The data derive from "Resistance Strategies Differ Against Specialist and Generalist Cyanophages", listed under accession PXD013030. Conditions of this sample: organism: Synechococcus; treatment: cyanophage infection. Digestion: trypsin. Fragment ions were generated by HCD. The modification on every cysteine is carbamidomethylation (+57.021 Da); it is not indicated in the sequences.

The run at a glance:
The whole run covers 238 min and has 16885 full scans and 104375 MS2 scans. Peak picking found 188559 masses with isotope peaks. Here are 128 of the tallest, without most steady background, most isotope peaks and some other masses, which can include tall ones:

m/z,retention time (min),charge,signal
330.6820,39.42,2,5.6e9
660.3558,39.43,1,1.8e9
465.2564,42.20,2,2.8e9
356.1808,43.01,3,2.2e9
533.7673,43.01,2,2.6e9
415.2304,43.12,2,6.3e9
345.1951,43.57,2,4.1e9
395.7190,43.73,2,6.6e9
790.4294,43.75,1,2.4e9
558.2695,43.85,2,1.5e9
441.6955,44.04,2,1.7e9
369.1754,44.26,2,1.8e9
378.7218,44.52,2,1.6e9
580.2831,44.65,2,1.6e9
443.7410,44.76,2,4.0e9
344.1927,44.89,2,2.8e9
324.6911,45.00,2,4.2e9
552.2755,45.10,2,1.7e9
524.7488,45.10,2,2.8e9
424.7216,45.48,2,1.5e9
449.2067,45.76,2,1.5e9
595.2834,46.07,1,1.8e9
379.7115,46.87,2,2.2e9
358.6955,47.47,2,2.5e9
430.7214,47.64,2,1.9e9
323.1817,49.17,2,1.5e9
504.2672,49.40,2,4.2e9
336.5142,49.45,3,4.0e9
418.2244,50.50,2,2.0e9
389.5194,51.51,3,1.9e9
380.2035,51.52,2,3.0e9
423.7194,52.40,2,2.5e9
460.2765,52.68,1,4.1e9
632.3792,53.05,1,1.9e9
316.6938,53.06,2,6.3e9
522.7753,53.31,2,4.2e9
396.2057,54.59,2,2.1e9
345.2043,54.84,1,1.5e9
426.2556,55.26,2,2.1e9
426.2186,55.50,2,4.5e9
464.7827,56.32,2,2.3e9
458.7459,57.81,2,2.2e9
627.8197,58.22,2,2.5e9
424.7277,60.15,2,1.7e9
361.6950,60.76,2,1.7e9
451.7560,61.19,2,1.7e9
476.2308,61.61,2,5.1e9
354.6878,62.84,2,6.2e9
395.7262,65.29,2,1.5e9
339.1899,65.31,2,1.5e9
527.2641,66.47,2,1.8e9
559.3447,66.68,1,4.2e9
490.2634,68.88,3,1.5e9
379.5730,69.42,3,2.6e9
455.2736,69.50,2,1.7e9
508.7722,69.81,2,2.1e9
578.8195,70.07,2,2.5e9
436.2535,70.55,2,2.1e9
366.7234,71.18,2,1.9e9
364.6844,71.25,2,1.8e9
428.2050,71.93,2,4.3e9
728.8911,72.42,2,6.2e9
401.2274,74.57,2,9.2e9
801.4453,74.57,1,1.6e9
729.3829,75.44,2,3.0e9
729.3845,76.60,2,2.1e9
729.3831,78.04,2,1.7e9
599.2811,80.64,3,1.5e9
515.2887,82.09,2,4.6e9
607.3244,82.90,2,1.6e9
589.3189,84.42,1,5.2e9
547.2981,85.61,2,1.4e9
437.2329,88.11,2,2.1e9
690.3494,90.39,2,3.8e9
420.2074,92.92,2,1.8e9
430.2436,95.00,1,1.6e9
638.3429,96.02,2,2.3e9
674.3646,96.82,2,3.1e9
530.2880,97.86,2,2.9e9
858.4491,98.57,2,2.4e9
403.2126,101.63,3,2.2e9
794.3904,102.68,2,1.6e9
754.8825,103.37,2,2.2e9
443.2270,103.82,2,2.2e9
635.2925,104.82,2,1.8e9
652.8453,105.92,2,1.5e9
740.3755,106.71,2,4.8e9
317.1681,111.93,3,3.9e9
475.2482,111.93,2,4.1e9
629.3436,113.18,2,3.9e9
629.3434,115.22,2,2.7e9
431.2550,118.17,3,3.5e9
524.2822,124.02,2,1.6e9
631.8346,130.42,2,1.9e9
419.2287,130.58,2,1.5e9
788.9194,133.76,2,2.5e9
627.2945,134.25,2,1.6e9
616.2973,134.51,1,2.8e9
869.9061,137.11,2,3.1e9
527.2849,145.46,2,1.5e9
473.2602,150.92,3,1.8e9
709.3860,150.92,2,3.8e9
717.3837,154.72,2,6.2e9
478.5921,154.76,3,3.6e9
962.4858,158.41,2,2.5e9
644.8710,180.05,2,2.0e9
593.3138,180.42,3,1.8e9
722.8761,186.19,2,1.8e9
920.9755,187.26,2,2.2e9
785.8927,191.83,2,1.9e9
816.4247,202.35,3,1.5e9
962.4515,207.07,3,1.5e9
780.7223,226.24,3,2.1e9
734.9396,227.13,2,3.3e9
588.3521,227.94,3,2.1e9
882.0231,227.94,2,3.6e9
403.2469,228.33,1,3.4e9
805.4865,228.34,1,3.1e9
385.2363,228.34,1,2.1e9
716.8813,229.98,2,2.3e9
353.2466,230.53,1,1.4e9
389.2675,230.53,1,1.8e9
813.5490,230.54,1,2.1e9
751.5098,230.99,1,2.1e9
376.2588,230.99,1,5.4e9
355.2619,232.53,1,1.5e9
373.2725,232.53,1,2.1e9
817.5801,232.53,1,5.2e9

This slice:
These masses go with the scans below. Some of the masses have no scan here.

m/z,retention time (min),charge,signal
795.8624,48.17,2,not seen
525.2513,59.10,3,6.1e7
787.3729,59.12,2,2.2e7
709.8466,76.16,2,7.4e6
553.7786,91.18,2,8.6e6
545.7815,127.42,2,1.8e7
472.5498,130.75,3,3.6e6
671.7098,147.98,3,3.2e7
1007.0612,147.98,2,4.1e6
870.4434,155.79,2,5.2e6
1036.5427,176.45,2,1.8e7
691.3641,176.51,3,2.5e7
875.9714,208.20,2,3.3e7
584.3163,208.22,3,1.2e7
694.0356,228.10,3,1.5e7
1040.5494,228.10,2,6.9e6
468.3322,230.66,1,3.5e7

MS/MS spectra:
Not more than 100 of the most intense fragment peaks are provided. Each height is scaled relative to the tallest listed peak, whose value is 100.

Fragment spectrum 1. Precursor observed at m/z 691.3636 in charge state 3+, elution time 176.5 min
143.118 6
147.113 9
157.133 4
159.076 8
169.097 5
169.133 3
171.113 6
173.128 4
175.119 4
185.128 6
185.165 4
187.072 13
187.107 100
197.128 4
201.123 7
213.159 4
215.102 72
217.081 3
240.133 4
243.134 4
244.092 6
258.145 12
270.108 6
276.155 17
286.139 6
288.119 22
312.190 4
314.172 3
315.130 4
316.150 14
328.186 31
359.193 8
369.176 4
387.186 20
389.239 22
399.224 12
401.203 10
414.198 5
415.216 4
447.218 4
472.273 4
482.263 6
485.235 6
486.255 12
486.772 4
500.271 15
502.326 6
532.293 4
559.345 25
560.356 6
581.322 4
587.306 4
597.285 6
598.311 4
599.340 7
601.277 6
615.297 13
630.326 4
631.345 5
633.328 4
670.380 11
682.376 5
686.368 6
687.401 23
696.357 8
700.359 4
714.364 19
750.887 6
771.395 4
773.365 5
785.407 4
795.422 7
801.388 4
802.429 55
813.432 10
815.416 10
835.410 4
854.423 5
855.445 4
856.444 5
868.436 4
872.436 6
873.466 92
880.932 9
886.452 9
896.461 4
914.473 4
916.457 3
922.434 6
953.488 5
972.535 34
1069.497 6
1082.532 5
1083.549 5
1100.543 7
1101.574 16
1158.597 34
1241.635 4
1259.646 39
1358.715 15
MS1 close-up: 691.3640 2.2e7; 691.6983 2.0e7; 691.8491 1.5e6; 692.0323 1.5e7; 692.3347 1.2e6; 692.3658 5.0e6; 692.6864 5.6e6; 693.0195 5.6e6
Interpreted peaks:
  143.118 internal-VA-CO
  147.113 y1
  157.133 internal-LA-CO
  159.076 internal-TG
  171.113 internal-VA
  173.128 internal-VT-CO
  185.128 internal-LA
  185.165 internal-VL-CO
  187.072 internal-GE
  187.107 a2
  201.123 internal-VT
  213.159 internal-VL
  215.102 b2
  217.081 internal-TD
  243.134 internal-IE
  244.092 internal-DQ
  258.145 y2-H2O
  270.108 internal-ATD-H2O
  276.155 y2
  286.139 internal-GEV
  288.119 internal-ATD
  314.172 internal-DVV
  315.130 internal-ADQ
  316.150 internal-TDV
  328.186 b3
  387.186 internal-ATDV
  389.239 y3
  399.224 b4
  401.203 internal-LATD
  414.198 internal-VADQ
  415.216 internal-TDVV
  472.273 a5
  482.263 b5-H2O
  486.772 y9++
  500.271 b5
  502.326 y4
  559.345 y5
  587.306 a6
  597.285 b6-H2O
  615.297 b6
  630.326 y12++
  670.380 y6-NH3
  686.368 a7
  687.401 y6
  696.357 b7-H2O
  714.364 b7
  785.407 y7-NH3
  795.422 b8-H2O
  802.429 y7
  813.432 b8
  856.444 y8-NH3
  873.466 y8
  914.473 b9
  953.488 b10-H2O
  972.535 y9
  1082.532 b11-H2O
  1100.543 b11
  1101.574 y10
  1158.597 y11
  1241.635 y12-H2O
  1259.646 y12
  1358.715 y13
First choice: DVLATDVVTGEVADQGLIEK [99%]

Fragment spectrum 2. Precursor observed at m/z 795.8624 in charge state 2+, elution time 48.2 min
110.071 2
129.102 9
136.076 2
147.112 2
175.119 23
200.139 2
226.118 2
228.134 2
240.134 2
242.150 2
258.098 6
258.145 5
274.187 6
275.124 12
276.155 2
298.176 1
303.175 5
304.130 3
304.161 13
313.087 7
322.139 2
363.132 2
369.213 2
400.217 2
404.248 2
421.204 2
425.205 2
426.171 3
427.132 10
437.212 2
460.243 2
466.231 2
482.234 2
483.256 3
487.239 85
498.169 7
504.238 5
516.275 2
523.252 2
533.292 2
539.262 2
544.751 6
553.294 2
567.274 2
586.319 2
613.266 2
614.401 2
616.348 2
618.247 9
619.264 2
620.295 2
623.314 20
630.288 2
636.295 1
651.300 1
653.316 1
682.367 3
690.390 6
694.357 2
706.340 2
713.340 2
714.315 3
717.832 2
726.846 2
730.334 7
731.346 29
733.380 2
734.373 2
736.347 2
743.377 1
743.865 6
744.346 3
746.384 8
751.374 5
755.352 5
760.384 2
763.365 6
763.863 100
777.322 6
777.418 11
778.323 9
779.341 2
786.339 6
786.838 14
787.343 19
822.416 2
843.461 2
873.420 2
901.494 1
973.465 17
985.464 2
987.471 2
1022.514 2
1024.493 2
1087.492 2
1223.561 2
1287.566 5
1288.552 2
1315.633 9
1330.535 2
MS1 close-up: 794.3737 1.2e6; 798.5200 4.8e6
Interpreted peaks:
  175.119 y1
  200.139 a2
  228.134 b2
  304.161 y2
  487.239 y8++
  504.238 y4
  544.751 y9++
  618.247 b5
  730.334 y6
  763.863 p-CH4SO++
  787.343 p-NH3++
  973.465 y8
  1087.492 b9
  1223.561 b11-CH4SO
  1287.566 b11
First choice: NLM(ox)QN(deam)SRPEAEER [95%]

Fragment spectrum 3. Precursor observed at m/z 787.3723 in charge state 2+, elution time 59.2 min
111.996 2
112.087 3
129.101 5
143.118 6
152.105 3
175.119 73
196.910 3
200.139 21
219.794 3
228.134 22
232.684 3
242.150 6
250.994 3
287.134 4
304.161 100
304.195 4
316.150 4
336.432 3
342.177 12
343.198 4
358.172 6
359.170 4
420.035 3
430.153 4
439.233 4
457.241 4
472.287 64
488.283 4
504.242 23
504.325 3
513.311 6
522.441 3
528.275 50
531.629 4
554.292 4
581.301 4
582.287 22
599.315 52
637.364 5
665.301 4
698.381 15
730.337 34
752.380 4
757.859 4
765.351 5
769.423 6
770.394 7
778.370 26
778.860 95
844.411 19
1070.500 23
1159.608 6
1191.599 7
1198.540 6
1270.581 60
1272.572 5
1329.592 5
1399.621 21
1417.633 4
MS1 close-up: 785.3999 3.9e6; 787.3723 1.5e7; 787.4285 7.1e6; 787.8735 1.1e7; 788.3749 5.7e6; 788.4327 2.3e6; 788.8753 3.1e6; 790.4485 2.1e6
Relative to scan 2, the neutral mass is about 16.98 Da lighter. Shared peaks include scan 2's b2, y1, y2, y4 and y6. Shifted by that mass: that scan's b9 to 1070.500, b11 to 1270.581.
Interpreted peaks:
  112.087 immonium R-NH3
  175.119 y1
  200.139 a2
  228.134 b2
  287.134 y2-NH3
  304.161 y2
  359.170 b3
  504.242 y4
  665.301 y11-NH3++
  730.337 y6
  778.370 p-H2O++
  778.860 p-NH3++
  844.411 b7
  1070.500 b9
  1198.540 y10-NH3
  1270.581 b11
  1329.592 y11-NH3
  1399.621 b12
First choice: NLMQNSRPEAEER [98%]

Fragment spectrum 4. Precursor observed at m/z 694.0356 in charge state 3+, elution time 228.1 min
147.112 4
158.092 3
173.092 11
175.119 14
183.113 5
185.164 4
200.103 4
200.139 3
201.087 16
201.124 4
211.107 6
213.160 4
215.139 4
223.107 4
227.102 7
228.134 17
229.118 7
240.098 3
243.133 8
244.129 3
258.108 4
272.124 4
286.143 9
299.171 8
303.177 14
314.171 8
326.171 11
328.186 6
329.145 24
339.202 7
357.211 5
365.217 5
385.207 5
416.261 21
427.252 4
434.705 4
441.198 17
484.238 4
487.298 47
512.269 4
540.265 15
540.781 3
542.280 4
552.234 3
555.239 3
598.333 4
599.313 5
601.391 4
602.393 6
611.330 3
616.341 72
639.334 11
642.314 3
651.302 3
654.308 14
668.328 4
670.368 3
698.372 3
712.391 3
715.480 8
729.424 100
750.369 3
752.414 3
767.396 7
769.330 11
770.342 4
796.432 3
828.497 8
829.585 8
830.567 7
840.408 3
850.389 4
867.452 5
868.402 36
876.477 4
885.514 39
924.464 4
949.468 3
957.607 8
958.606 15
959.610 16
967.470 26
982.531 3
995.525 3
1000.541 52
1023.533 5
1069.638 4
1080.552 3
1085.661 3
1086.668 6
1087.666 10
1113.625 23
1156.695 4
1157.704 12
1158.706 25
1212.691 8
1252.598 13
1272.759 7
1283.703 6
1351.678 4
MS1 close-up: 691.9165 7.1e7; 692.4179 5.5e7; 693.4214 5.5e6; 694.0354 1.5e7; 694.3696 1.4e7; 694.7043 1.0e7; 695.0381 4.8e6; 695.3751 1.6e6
Interpreted peaks:
  158.092 y1-NH3
  173.092 a2
  175.119 y1
  185.164 internal-VL-CO
  201.087 b2
  201.124 internal-EV-CO
  211.107 internal-EV-H2O
  213.160 internal-VL
  215.139 internal-LE-CO
  227.102 internal-PE
  229.118 internal-EV
  240.098 internal-EQ-H2O
  243.133 internal-LE
  258.108 internal-EQ
  272.124 internal-DGV
  303.177 y2
  314.171 internal-VDV
  326.171 internal-PEV
  328.186 internal-VLD
  329.145 b3
  365.217 y6++
  385.207 internal-VLDG
  416.261 y3
  427.252 internal-DVVL
  441.198 internal-PEVD
  487.298 y4
  540.265 internal-PEVDV
  555.239 b5
  598.333 y5-H2O
  599.313 y5-NH3
  616.341 y5
  639.334 internal-PEVDVV
  654.308 b6
  712.391 y6-NH3
  729.424 y6
  769.330 b7
  828.497 y7
  840.408 a8
  850.389 b8-H2O
  868.402 b8
  876.477 y16++
  885.514 y8
  949.468 b9-H2O
  967.470 b9
  982.531 y9-H2O
  1000.541 y9
  1080.552 b10
  1113.625 y10
  1212.691 y11
  1252.598 b12
  1351.678 b13
First choice: AEQPEVDVVLDGVLEAIQR [99%]

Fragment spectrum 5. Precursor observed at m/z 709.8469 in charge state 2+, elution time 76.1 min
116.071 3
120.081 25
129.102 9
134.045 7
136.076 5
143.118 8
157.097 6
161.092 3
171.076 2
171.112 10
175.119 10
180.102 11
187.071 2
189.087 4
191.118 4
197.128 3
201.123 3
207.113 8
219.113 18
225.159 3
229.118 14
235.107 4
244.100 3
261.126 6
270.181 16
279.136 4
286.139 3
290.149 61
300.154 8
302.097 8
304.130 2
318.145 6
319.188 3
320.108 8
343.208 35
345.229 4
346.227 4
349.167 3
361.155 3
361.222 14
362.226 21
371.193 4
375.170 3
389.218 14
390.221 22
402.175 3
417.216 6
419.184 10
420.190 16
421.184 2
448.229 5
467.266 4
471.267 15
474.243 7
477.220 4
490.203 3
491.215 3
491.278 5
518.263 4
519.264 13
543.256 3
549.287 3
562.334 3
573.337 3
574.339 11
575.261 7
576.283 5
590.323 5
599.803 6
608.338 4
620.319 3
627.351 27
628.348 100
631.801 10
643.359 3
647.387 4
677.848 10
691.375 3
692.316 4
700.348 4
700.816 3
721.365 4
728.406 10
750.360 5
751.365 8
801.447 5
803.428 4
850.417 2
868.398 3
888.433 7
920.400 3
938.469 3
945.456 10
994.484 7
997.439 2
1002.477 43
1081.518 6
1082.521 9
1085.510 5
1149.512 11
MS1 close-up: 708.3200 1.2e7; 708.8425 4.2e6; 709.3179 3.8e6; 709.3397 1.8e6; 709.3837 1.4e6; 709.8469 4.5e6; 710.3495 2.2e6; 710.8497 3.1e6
Interpreted peaks:
  129.102 a2
  157.097 b2
  175.119 y1
  270.181 b3
  343.208 y3
  375.170 internal-LM(ox)GG
  389.218 a4
  417.216 b4
  471.267 y4
  575.261 y11++
  599.803 y12-CH4SO++
  627.351 y6
  631.801 y12++
  677.848 p-CH4SO++
  728.406 y7
  888.433 y8
  945.456 y9
  1002.477 y10
  1085.510 y11-CH4SO
  1149.512 y11
First choice: GVLM(ox)GGCTGVQPAR [99%]

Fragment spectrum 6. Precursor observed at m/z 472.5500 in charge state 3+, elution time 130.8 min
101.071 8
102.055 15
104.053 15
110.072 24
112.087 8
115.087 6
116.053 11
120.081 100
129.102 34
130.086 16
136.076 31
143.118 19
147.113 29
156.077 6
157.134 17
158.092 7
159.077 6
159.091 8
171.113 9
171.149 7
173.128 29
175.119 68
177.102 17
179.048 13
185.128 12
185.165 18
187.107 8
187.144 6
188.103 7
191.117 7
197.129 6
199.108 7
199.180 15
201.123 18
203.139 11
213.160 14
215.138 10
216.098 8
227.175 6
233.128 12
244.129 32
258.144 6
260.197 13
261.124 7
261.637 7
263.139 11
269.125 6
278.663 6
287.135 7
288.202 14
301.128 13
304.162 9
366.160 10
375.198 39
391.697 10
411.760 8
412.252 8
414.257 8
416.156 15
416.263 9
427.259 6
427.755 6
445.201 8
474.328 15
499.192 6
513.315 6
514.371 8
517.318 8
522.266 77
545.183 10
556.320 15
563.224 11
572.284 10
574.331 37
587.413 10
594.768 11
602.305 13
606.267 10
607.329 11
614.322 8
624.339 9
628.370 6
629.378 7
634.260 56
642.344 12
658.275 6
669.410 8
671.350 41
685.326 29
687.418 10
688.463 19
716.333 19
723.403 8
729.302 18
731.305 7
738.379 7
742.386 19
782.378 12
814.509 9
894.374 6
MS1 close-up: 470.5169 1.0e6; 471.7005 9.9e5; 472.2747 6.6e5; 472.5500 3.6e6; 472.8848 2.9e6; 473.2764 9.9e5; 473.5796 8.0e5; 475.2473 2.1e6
Interpreted peaks:
  102.055 immonium E
  110.072 immonium H
  112.087 immonium R-NH3
  120.081 immonium F
  136.076 immonium Y
  158.092 y1-NH3
  175.119 y1
  188.103 y3++
  261.637 y4++
  287.135 y2-NH3
  301.128 b2
  304.162 y2
  366.160 b6++
  375.198 y3
  391.697 y6++
  416.156 b3
  522.266 y4
  563.224 b4
  606.267 a5
  634.260 b5
  685.326 y5
  782.378 y6
  894.374 b7
First choice: YHDFAPYFAER [99%]

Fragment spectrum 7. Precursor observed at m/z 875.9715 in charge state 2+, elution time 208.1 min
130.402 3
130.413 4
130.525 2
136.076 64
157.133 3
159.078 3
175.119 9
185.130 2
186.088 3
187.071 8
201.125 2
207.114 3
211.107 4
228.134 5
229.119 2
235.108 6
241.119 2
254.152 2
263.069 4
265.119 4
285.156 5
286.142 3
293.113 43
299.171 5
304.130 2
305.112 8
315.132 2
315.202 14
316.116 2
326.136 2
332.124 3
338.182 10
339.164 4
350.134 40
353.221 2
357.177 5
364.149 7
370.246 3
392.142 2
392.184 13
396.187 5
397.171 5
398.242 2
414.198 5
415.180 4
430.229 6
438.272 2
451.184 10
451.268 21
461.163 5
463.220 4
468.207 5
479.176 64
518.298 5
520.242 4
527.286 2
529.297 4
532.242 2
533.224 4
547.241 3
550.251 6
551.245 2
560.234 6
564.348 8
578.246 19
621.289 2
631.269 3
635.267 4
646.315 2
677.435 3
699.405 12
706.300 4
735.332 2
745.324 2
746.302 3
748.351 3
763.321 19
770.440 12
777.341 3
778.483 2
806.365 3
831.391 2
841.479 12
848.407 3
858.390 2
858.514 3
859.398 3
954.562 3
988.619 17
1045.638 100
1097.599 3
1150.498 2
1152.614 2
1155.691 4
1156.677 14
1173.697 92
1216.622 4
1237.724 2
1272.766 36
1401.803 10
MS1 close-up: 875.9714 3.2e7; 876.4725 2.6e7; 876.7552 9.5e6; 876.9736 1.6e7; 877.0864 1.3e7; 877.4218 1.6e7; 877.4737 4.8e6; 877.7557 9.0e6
Interpreted peaks:
  136.076 immonium Y
  159.078 a2
  175.119 y1
  186.088 internal-QG
  187.071 b2
  201.125 internal-EV-CO
  207.114 internal-AY-CO
  211.107 internal-EV-H2O
  228.134 internal-VQ
  229.119 internal-EV
  235.108 internal-AY
  265.119 internal-YE-CO
  285.156 internal-VQG
  293.113 internal-YE
  299.171 internal-QGI
  332.124 b3-H2O
  338.182 y2
  339.164 internal-EVQ-H2O
  350.134 b3
  357.177 internal-EVQ
  364.149 internal-AYE
  392.184 internal-YEV
  398.242 internal-VQGI
  414.198 internal-EVQG
  438.272 y7++
  451.184 a4
  451.268 y3
  461.163 b4-H2O
  463.220 internal-AYEV
  479.176 b4
  520.242 internal-YEVQ
  550.251 a5
  560.234 b5-H2O
  564.348 y4
  578.246 b5
  677.435 y5
  706.300 b6
  746.302 b7-NH3
  763.321 b7
  778.483 y6
  858.390 b8-H2O
  858.514 y7-NH3
  859.398 b8-H2O isotope
  988.619 y8
  1045.638 y9
  1155.691 y10-H2O
  1156.677 y10-NH3
  1173.697 y10
  1272.766 y11
  1401.803 y12
First choice: DAYEVQGIPTLILYR [99%]
Looks chimeric with: AISEGYNAATGDYVDM(ox)LAAGIVDPAK, charge 3, m/z 876.75; its peaks: b2 185.130, y3 315.202, y4 430.229, y5 529.297, b6 621.289, y7 699.405, b7 735.332, y8 770.440, b8 806.365, y9 841.479, y10 954.562, b12 1150.498, y12 1216.622

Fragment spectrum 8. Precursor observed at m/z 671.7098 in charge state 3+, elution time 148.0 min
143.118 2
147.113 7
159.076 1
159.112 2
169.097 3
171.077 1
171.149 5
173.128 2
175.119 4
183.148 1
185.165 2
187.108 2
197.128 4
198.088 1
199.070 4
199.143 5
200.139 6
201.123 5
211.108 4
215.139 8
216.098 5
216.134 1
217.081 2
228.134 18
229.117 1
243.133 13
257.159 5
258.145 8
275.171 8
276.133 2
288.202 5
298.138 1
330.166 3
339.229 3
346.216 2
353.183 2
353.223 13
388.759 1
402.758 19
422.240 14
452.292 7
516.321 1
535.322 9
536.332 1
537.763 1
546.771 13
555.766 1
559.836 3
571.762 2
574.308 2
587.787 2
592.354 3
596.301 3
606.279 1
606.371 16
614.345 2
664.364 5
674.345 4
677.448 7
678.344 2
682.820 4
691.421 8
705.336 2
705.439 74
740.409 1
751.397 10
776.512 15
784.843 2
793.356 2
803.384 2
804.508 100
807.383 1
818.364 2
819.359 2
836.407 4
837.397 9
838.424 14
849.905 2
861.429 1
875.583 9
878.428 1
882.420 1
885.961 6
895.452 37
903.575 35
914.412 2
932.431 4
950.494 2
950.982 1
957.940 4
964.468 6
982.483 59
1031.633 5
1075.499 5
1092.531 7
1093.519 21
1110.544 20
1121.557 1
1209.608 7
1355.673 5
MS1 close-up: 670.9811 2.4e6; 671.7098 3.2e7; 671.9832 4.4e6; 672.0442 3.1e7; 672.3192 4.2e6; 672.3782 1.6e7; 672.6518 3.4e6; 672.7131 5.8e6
Interpreted peaks:
  147.113 y1
  169.097 internal-PA
  171.149 internal-VV-CO
  175.119 b3-H2O++
  183.148 a2
  198.088 internal-QS-H2O
  199.070 internal-SE-H2O
  199.143 internal-VV
  200.139 internal-VQ-CO
  215.139 internal-EL-CO
  216.098 internal-QS
  217.081 internal-SE
  228.134 internal-VQ
  243.133 internal-EL
  257.159 y2-H2O
  258.145 y2-NH3
  275.171 y2
  276.133 internal-FQ
  330.166 internal-SEL
  353.223 b7++
  402.758 b8++
  422.240 y3
  452.292 b9++
  516.321 b10++
  535.322 y4
  546.771 y10-H2O++
  559.836 b11++
  592.354 internal-PRPAAV
  596.301 y11-H2O++
  606.371 b6
  664.364 y5
  677.448 a7
  705.439 b7
  751.397 y6
  776.512 a8
  804.508 b8
  838.424 y7
  875.583 a9
  878.428 y8-NH3
  895.452 y8
  903.575 b9
  964.468 y9-H2O
  982.483 y9
  1031.633 b10
  1092.531 y10-H2O
  1093.519 y10-NH3
  1110.544 y10
  1209.608 y11
First choice: IPRPAAVVVQSGSSELFQK [99%]

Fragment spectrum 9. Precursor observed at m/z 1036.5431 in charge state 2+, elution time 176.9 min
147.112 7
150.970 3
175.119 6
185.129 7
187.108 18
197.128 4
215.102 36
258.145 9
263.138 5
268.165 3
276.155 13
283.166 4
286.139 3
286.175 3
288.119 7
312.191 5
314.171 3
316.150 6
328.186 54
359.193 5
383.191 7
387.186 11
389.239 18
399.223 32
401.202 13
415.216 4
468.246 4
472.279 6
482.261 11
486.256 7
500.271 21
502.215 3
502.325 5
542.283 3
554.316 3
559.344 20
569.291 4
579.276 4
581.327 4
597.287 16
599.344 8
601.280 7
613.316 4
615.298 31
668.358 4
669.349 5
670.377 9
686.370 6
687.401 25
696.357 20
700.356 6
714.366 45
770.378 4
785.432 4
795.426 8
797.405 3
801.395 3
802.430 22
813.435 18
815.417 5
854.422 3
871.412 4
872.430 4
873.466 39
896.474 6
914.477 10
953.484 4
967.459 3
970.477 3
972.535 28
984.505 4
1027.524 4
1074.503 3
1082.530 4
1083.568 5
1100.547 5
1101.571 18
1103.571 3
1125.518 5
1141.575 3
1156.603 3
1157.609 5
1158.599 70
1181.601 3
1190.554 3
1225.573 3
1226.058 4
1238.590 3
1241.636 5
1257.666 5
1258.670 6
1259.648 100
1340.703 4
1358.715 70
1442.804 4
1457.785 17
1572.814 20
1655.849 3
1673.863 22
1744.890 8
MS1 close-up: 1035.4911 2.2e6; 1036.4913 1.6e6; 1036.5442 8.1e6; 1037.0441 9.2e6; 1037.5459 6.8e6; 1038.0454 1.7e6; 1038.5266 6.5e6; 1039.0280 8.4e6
The same neutral mass as scan 1, in a different charge state and at about the same time. Recurring here: that scan's y6, y7, y8, y9, y10, y11, y12 and y13.
Interpreted peaks:
  147.112 y1
  185.129 internal-LA
  187.108 a2
  215.102 b2
  258.145 y2-H2O
  268.165 internal-LAT-H2O
  276.155 y2
  286.139 internal-GEV
  286.175 internal-LAT
  288.119 internal-ATD
  314.171 internal-DVV
  316.150 internal-TDV
  328.186 b3
  387.186 internal-ATDV
  389.239 y3
  399.223 b4
  401.202 internal-LATD
  415.216 internal-TDVV
  472.279 a5
  482.261 b5-H2O
  500.271 b5
  502.325 y4
  542.283 y10-H2O++
  559.344 y5
  597.287 b6-H2O
  615.298 b6
  670.377 y6-NH3
  686.370 a7
  687.401 y6
  696.357 b7-H2O
  714.366 b7
  795.426 b8-H2O
  802.430 y7
  813.435 b8
  873.466 y8
  896.474 b9-H2O
  914.477 b9
  953.484 b10-H2O
  972.535 y9
  1082.530 b11-H2O
  1083.568 y10-H2O
  1100.547 b11
  1101.571 y10
  1141.575 y11-NH3
  1158.599 y11
  1181.601 b12-H2O
  1241.636 y12-H2O
  1259.648 y12
  1340.703 y13-H2O
  1358.715 y13
  1457.785 y14
  1572.814 y15
  1655.849 y16-H2O
  1673.863 y16
  1744.890 y17
First choice: DVLATDVVTGEVADQGLIEK [99%]

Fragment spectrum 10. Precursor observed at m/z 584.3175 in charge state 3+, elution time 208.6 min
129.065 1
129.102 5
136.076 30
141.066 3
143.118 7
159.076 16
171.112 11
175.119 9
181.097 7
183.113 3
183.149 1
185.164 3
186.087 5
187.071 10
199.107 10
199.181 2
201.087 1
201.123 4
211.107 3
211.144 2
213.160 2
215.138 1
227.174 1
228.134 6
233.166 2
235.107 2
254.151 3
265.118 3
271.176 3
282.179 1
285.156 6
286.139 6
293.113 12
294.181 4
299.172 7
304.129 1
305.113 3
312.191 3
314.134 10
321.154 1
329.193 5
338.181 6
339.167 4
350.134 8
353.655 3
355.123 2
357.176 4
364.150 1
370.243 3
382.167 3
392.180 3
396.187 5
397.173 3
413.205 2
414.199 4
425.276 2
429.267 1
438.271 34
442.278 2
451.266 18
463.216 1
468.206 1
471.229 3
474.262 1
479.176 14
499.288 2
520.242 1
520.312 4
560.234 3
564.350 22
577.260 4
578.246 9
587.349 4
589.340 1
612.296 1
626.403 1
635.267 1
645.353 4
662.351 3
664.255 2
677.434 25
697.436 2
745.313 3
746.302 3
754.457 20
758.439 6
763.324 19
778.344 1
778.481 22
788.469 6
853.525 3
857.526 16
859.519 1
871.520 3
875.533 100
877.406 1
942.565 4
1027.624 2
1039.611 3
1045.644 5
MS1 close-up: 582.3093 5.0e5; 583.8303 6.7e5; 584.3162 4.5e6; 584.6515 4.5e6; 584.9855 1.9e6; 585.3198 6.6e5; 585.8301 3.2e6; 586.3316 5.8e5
The same neutral mass as scan 7, in a different charge state and at about the same time. The peaks in common include scan 7's y1, y2, y3, y4, y5, y6, y7++ and y9.
Interpreted peaks:
  136.076 immonium Y
  143.118 internal-GI-CO
  159.076 a2
  171.112 internal-GI
  175.119 y1
  181.097 internal-PT-H2O
  183.149 internal-IP-CO
  186.087 internal-QG
  187.071 b2
  199.107 internal-PT
  199.181 internal-LI-CO
  211.144 internal-IP
  215.138 internal-TL
  227.174 internal-LI
  228.134 internal-VQ
  235.107 internal-AY
  265.118 internal-YE-CO
  285.156 internal-VQG
  293.113 internal-YE
  294.181 internal-IPT-H2O
  299.172 internal-QGI
  312.191 internal-IPT
  321.154 y2-NH3
  338.181 y2
  339.167 internal-EVQ-H2O
  350.134 b3
  357.176 internal-EVQ
  364.150 internal-AYE
  392.180 internal-YEV
  414.199 internal-EVQG
  425.276 internal-IPTL
  429.267 y7-H2O++
  438.271 y7++
  451.266 y3
  463.216 internal-AYEV
  479.176 b4
  520.242 internal-YEVQ
  560.234 b5-H2O
  564.350 y4
  578.246 b5
  587.349 y10++
  677.434 y5
  745.313 b7-H2O
  746.302 b7-NH3
  763.324 b7
  778.481 y6
  857.526 y7-H2O
  875.533 y7
  1027.624 y9-H2O
  1045.644 y9
First choice: DAYEVQGIPTLILYR [99%]

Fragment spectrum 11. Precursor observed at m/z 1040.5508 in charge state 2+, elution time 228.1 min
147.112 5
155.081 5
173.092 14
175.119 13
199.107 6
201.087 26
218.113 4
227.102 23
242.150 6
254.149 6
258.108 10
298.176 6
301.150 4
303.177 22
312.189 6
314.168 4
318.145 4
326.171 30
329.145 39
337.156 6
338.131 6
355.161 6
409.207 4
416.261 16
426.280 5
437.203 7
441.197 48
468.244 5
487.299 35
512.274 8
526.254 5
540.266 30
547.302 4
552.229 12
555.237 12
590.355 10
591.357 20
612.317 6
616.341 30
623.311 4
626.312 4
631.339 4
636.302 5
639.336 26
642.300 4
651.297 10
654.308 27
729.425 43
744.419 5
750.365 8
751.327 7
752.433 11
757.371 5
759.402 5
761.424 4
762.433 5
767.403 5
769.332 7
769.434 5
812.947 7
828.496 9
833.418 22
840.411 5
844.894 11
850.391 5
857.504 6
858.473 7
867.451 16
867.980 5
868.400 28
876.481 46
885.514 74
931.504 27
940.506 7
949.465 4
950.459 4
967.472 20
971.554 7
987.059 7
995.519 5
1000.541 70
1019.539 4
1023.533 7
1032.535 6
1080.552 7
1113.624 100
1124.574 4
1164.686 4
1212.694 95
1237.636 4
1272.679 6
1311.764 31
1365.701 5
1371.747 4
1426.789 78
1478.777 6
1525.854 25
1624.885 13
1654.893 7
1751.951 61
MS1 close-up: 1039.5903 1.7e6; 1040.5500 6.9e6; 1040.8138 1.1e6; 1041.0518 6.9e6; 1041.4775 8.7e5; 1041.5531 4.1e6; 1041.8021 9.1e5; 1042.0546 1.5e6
The same neutral mass as scan 4, at another charge and at about the same time. The peaks in common include that scan's y5, y6, y7, y8, y9, y10, y11 and y16++.
Interpreted peaks:
  173.092 a2
  175.119 y1
  199.107 internal-PE-CO
  201.087 b2
  227.102 internal-PE
  242.150 internal-IQ
  258.108 internal-EQ
  301.150 a3
  303.177 y2
  314.168 internal-VDV
  326.171 internal-PEV
  329.145 b3
  355.161 internal-EQP
  416.261 y3
  441.197 internal-PEVD
  487.299 y4
  540.266 internal-PEVDV
  555.237 b5
  616.341 y5
  626.312 a6
  636.302 b6-H2O
  639.336 internal-PEVDVV
  654.308 b6
  729.425 y6
  751.327 b7-H2O
  769.332 b7
  828.496 y7
  840.411 a8
  850.391 b8-H2O
  868.400 b8
  876.481 y16++
  885.514 y8
  931.504 y17-H2O++
  940.506 y17++
  949.465 b9-H2O
  967.472 b9
  1000.541 y9
  1080.552 b10
  1113.624 y10
  1212.694 y11
  1311.764 y12
  1426.789 y13
  1525.854 y14
  1654.893 y15
  1751.951 y16
First choice: AEQPEVDVVLDGVLEAIQR [99%]

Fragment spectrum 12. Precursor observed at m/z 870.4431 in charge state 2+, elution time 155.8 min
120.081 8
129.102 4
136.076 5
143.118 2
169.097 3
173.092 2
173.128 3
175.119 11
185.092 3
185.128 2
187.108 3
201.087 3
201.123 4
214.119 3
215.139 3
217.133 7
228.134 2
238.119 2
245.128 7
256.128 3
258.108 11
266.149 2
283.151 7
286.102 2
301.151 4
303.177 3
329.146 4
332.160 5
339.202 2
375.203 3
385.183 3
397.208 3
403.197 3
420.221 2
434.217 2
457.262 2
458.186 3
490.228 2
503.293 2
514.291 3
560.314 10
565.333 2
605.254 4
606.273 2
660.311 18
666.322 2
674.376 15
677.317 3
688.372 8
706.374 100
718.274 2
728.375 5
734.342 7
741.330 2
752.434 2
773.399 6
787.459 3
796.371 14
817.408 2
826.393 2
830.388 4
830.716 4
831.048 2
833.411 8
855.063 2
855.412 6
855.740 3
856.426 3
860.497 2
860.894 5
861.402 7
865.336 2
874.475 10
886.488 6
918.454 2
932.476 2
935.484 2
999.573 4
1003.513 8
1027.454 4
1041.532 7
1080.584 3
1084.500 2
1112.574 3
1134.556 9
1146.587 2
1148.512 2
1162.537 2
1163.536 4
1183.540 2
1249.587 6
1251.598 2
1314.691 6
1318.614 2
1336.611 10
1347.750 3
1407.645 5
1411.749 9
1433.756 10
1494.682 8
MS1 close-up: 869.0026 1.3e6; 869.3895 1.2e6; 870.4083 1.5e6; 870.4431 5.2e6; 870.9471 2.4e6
Interpreted peaks:
  173.092 a2
  175.119 y1
  201.087 b2
  258.108 b3
  266.149 internal-APP
  301.151 a4
  329.146 b4
  434.217 y3
  660.311 y5
  674.376 y12-CH4SO++
  706.374 y12++
  741.330 b8
  773.399 y6
  886.488 y7
  999.573 y8
  1080.584 b11
  1146.587 y9
  1314.691 y11
  1347.750 y12-CH4SO
  1411.749 y12
First choice: AEGAPPAM(ox)ILLPEQMR [99%]
Looks chimeric with: FPSASDMESVQGSIQR, charge 2, m/z 869.90; its peaks: b2 245.128, y2 303.177, b3 332.160, b4 403.197, b5 490.228, y4 503.293, y5 560.314, b6 605.254, y6 688.372, b8 865.336, y8 874.475, y9 1003.513, y10 1134.556, y11 1249.587, y12 1336.611, y13 1407.645, y14 1494.682

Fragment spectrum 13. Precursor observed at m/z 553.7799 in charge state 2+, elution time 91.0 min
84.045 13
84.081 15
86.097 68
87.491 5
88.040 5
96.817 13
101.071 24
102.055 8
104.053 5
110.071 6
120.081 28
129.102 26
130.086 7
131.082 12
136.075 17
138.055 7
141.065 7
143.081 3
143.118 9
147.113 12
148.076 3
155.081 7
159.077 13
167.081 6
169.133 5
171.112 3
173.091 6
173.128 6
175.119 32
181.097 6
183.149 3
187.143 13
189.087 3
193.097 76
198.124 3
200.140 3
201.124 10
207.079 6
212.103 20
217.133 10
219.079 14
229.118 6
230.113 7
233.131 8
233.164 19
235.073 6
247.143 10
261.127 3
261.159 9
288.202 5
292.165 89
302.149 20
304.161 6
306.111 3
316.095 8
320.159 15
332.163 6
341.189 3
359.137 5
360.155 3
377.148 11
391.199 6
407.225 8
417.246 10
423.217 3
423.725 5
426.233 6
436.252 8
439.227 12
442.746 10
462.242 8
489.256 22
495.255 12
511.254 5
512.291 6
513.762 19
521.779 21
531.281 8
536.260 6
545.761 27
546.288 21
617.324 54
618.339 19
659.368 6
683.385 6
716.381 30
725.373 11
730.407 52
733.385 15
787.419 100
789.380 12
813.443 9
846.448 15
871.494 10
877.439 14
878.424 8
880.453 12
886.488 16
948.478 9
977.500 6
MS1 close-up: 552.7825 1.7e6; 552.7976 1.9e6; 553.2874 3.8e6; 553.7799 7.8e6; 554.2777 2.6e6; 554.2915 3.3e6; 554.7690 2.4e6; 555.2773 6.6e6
Interpreted peaks:
  84.045 immonium E-H2O
  86.097 immonium L/I
  102.055 immonium E
  104.053 immonium M
  131.082 a2
  141.065 b2-H2O
  159.077 b2
  175.119 y1
  212.103 b3-H2O
  230.113 b3
  304.161 y2
  306.111 internal-SAM(ox)
  332.163 internal-AM(ox)L
  359.137 b4-H2O
  377.148 b4
  407.225 y7-CH4SO++
  417.246 y3
  426.233 b5-CH4SO
  439.227 y7++
  521.779 p-CH4SO++
  546.288 y4
  617.324 y5
  730.407 y6
  813.443 y7-CH4SO
  877.439 y7
  948.478 y8
First choice: ASAM(ox)LAELER [99%]

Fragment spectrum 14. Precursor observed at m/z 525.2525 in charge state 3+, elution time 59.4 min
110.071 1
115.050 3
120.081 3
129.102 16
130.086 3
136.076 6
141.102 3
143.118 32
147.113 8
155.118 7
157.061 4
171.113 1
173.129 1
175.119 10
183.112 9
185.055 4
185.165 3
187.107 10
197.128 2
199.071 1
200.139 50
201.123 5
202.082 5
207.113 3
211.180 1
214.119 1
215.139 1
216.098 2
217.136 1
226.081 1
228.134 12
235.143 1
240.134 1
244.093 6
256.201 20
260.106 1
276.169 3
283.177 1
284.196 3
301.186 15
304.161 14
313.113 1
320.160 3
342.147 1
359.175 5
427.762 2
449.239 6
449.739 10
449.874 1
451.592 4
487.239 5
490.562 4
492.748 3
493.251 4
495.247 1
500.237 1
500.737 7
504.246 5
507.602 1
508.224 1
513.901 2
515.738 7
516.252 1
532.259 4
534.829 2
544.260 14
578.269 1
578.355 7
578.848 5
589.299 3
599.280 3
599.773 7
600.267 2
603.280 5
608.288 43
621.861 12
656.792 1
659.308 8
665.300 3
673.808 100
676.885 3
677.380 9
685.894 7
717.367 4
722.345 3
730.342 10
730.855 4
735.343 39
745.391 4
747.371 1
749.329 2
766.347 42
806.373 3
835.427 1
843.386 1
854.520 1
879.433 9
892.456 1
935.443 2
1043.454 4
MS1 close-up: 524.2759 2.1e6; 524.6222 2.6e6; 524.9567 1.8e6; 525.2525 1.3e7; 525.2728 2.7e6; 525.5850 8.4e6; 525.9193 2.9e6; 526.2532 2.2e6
The same neutral mass as scan 3, at another charge and at about the same time. Recurring here: that scan's b2, b3, y1, y2, y4 and y6.
Interpreted peaks:
  175.119 y1
  200.139 a2
  228.134 b2
  304.161 y2
  342.147 b3-NH3
  359.175 b3
  487.239 b4
  504.246 y4
  544.260 y9++
  599.280 y10-H2O++
  599.773 y10-NH3++
  608.288 y10++
  665.300 y11-NH3++
  673.808 y11++
  730.342 y6
First choice: NLMQNSRPEAEER [99%]

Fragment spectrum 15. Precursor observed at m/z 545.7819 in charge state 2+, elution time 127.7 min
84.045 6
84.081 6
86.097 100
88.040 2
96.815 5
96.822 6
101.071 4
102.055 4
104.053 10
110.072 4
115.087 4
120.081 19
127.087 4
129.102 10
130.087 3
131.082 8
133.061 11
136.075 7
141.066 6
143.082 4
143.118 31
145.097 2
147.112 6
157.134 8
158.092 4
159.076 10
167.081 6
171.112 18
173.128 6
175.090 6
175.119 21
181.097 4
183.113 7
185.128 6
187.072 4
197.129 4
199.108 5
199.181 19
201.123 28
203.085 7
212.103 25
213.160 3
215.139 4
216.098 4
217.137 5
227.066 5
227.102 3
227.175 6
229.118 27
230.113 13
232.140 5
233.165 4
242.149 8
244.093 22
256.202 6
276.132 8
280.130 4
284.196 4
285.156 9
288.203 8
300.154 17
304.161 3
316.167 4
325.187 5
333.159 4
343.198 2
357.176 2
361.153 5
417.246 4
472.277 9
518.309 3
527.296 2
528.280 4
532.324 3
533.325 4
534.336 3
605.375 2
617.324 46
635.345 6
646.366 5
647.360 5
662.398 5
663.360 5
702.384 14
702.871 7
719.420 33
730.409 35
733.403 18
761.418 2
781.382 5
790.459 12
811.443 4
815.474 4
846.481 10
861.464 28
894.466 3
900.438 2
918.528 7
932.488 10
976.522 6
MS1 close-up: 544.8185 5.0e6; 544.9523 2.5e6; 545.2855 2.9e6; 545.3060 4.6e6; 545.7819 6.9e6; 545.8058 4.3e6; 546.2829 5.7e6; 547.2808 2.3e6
Against scan 13, this peptide measures about 16.00 Da lighter. The peaks in common include scan 13's b2, b3, y1, y2, y3, y5 and y6. Shifted by that mass: that scan's b4 to 361.153, y8 to 932.488.
Interpreted peaks:
  84.045 immonium E-H2O
  86.097 immonium L/I
  102.055 immonium E
  104.053 immonium M
  131.082 a2
  141.066 b2-H2O
  158.092 y1-NH3
  159.076 b2
  175.119 y1
  212.103 b3-H2O
  230.113 b3
  304.161 y2
  316.167 internal-AML
  333.159 a4
  361.153 b4
  417.246 y3
  528.280 y4-H2O
  617.324 y5
  730.409 y6
  932.488 y8
First choice: ASAMLAELER [99%]
Looks chimeric with: LDAAGGAFLVR, charge 2, m/z 545.30; its peaks: b2 229.118, b3 300.154, y4 534.336, y5 605.375, y6 662.398, y7 719.420, y8 790.459, y10 976.522

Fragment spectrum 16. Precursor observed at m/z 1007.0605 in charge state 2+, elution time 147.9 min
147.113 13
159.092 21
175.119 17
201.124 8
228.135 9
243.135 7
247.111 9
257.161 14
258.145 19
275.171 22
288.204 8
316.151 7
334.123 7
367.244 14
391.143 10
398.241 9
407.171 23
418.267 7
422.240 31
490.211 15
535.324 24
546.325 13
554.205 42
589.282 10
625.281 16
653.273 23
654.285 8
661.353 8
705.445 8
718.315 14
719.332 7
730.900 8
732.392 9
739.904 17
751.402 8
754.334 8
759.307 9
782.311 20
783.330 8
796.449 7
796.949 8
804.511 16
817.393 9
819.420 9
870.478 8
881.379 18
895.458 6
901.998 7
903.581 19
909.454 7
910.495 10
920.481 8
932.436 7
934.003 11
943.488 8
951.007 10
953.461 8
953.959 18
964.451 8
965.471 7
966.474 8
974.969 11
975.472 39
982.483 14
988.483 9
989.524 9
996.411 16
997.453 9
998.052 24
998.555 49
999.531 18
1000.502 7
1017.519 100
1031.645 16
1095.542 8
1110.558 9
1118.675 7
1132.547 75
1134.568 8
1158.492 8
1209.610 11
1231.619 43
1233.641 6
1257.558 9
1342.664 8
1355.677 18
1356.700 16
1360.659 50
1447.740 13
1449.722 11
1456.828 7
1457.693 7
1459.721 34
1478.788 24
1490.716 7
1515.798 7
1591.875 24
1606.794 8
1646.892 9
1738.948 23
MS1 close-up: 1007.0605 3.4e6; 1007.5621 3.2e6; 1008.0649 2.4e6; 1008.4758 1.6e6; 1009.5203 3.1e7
Same neutral mass as scan 8, at another charge and at about the same time. Recurring here: scan 8's y2, y3, y4, y6, y8, y9, y10 and y11.
Interpreted peaks:
  147.113 y1
  257.161 y2-H2O
  258.145 y2-NH3
  275.171 y2
  367.244 b3
  422.240 y3
  535.324 y4
  705.445 b7
  730.900 b15-H2O++
  739.904 b15++
  751.402 y6
  796.449 b16++
  796.949 b16++ isotope
  804.511 b8
  895.458 y8
  901.998 y17++
  903.581 b9
  934.003 b18++
  965.471 y9-NH3
  966.474 y9-NH3 isotope
  982.483 y9
  998.052 p-H2O++
  998.555 p-NH3++
  1031.645 b10
  1110.558 y10
  1118.675 b11
  1209.610 y11
  1478.788 b15
  1591.875 b16
  1646.892 y16
  1738.948 b17
First choice: IPRPAAVVVQSGSSELFQK [99%]
Looks chimeric with: YGWM(ox)VEVDPTSADQTAVK, charge 2, m/z 1006.97; its peaks: b3 407.171, y4 418.267, y5 546.325, b4 554.205, b5 653.273, y6 661.353, y7 732.392, y8 819.420, b8 996.411, y10 1017.519, y11 1132.547, y12 1231.619, y13 1360.659

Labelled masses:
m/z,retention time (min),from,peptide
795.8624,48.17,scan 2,NLM(ox)QN(deam)SRPEAEER
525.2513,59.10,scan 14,NLMQNSRPEAEER
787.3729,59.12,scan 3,NLMQNSRPEAEER
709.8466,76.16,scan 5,GVLM(ox)GGCTGVQPAR
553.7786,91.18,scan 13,ASAM(ox)LAELER
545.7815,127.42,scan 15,ASAMLAELER
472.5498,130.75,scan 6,YHDFAPYFAER
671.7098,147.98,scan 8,IPRPAAVVVQSGSSELFQK
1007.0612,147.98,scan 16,IPRPAAVVVQSGSSELFQK
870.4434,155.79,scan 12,AEGAPPAM(ox)ILLPEQMR
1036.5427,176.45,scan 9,DVLATDVVTGEVADQGLIEK
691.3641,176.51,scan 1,DVLATDVVTGEVADQGLIEK
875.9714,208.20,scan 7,DAYEVQGIPTLILYR
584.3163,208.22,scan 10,DAYEVQGIPTLILYR
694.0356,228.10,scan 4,AEQPEVDVVLDGVLEAIQR
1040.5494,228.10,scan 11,AEQPEVDVVLDGVLEAIQR
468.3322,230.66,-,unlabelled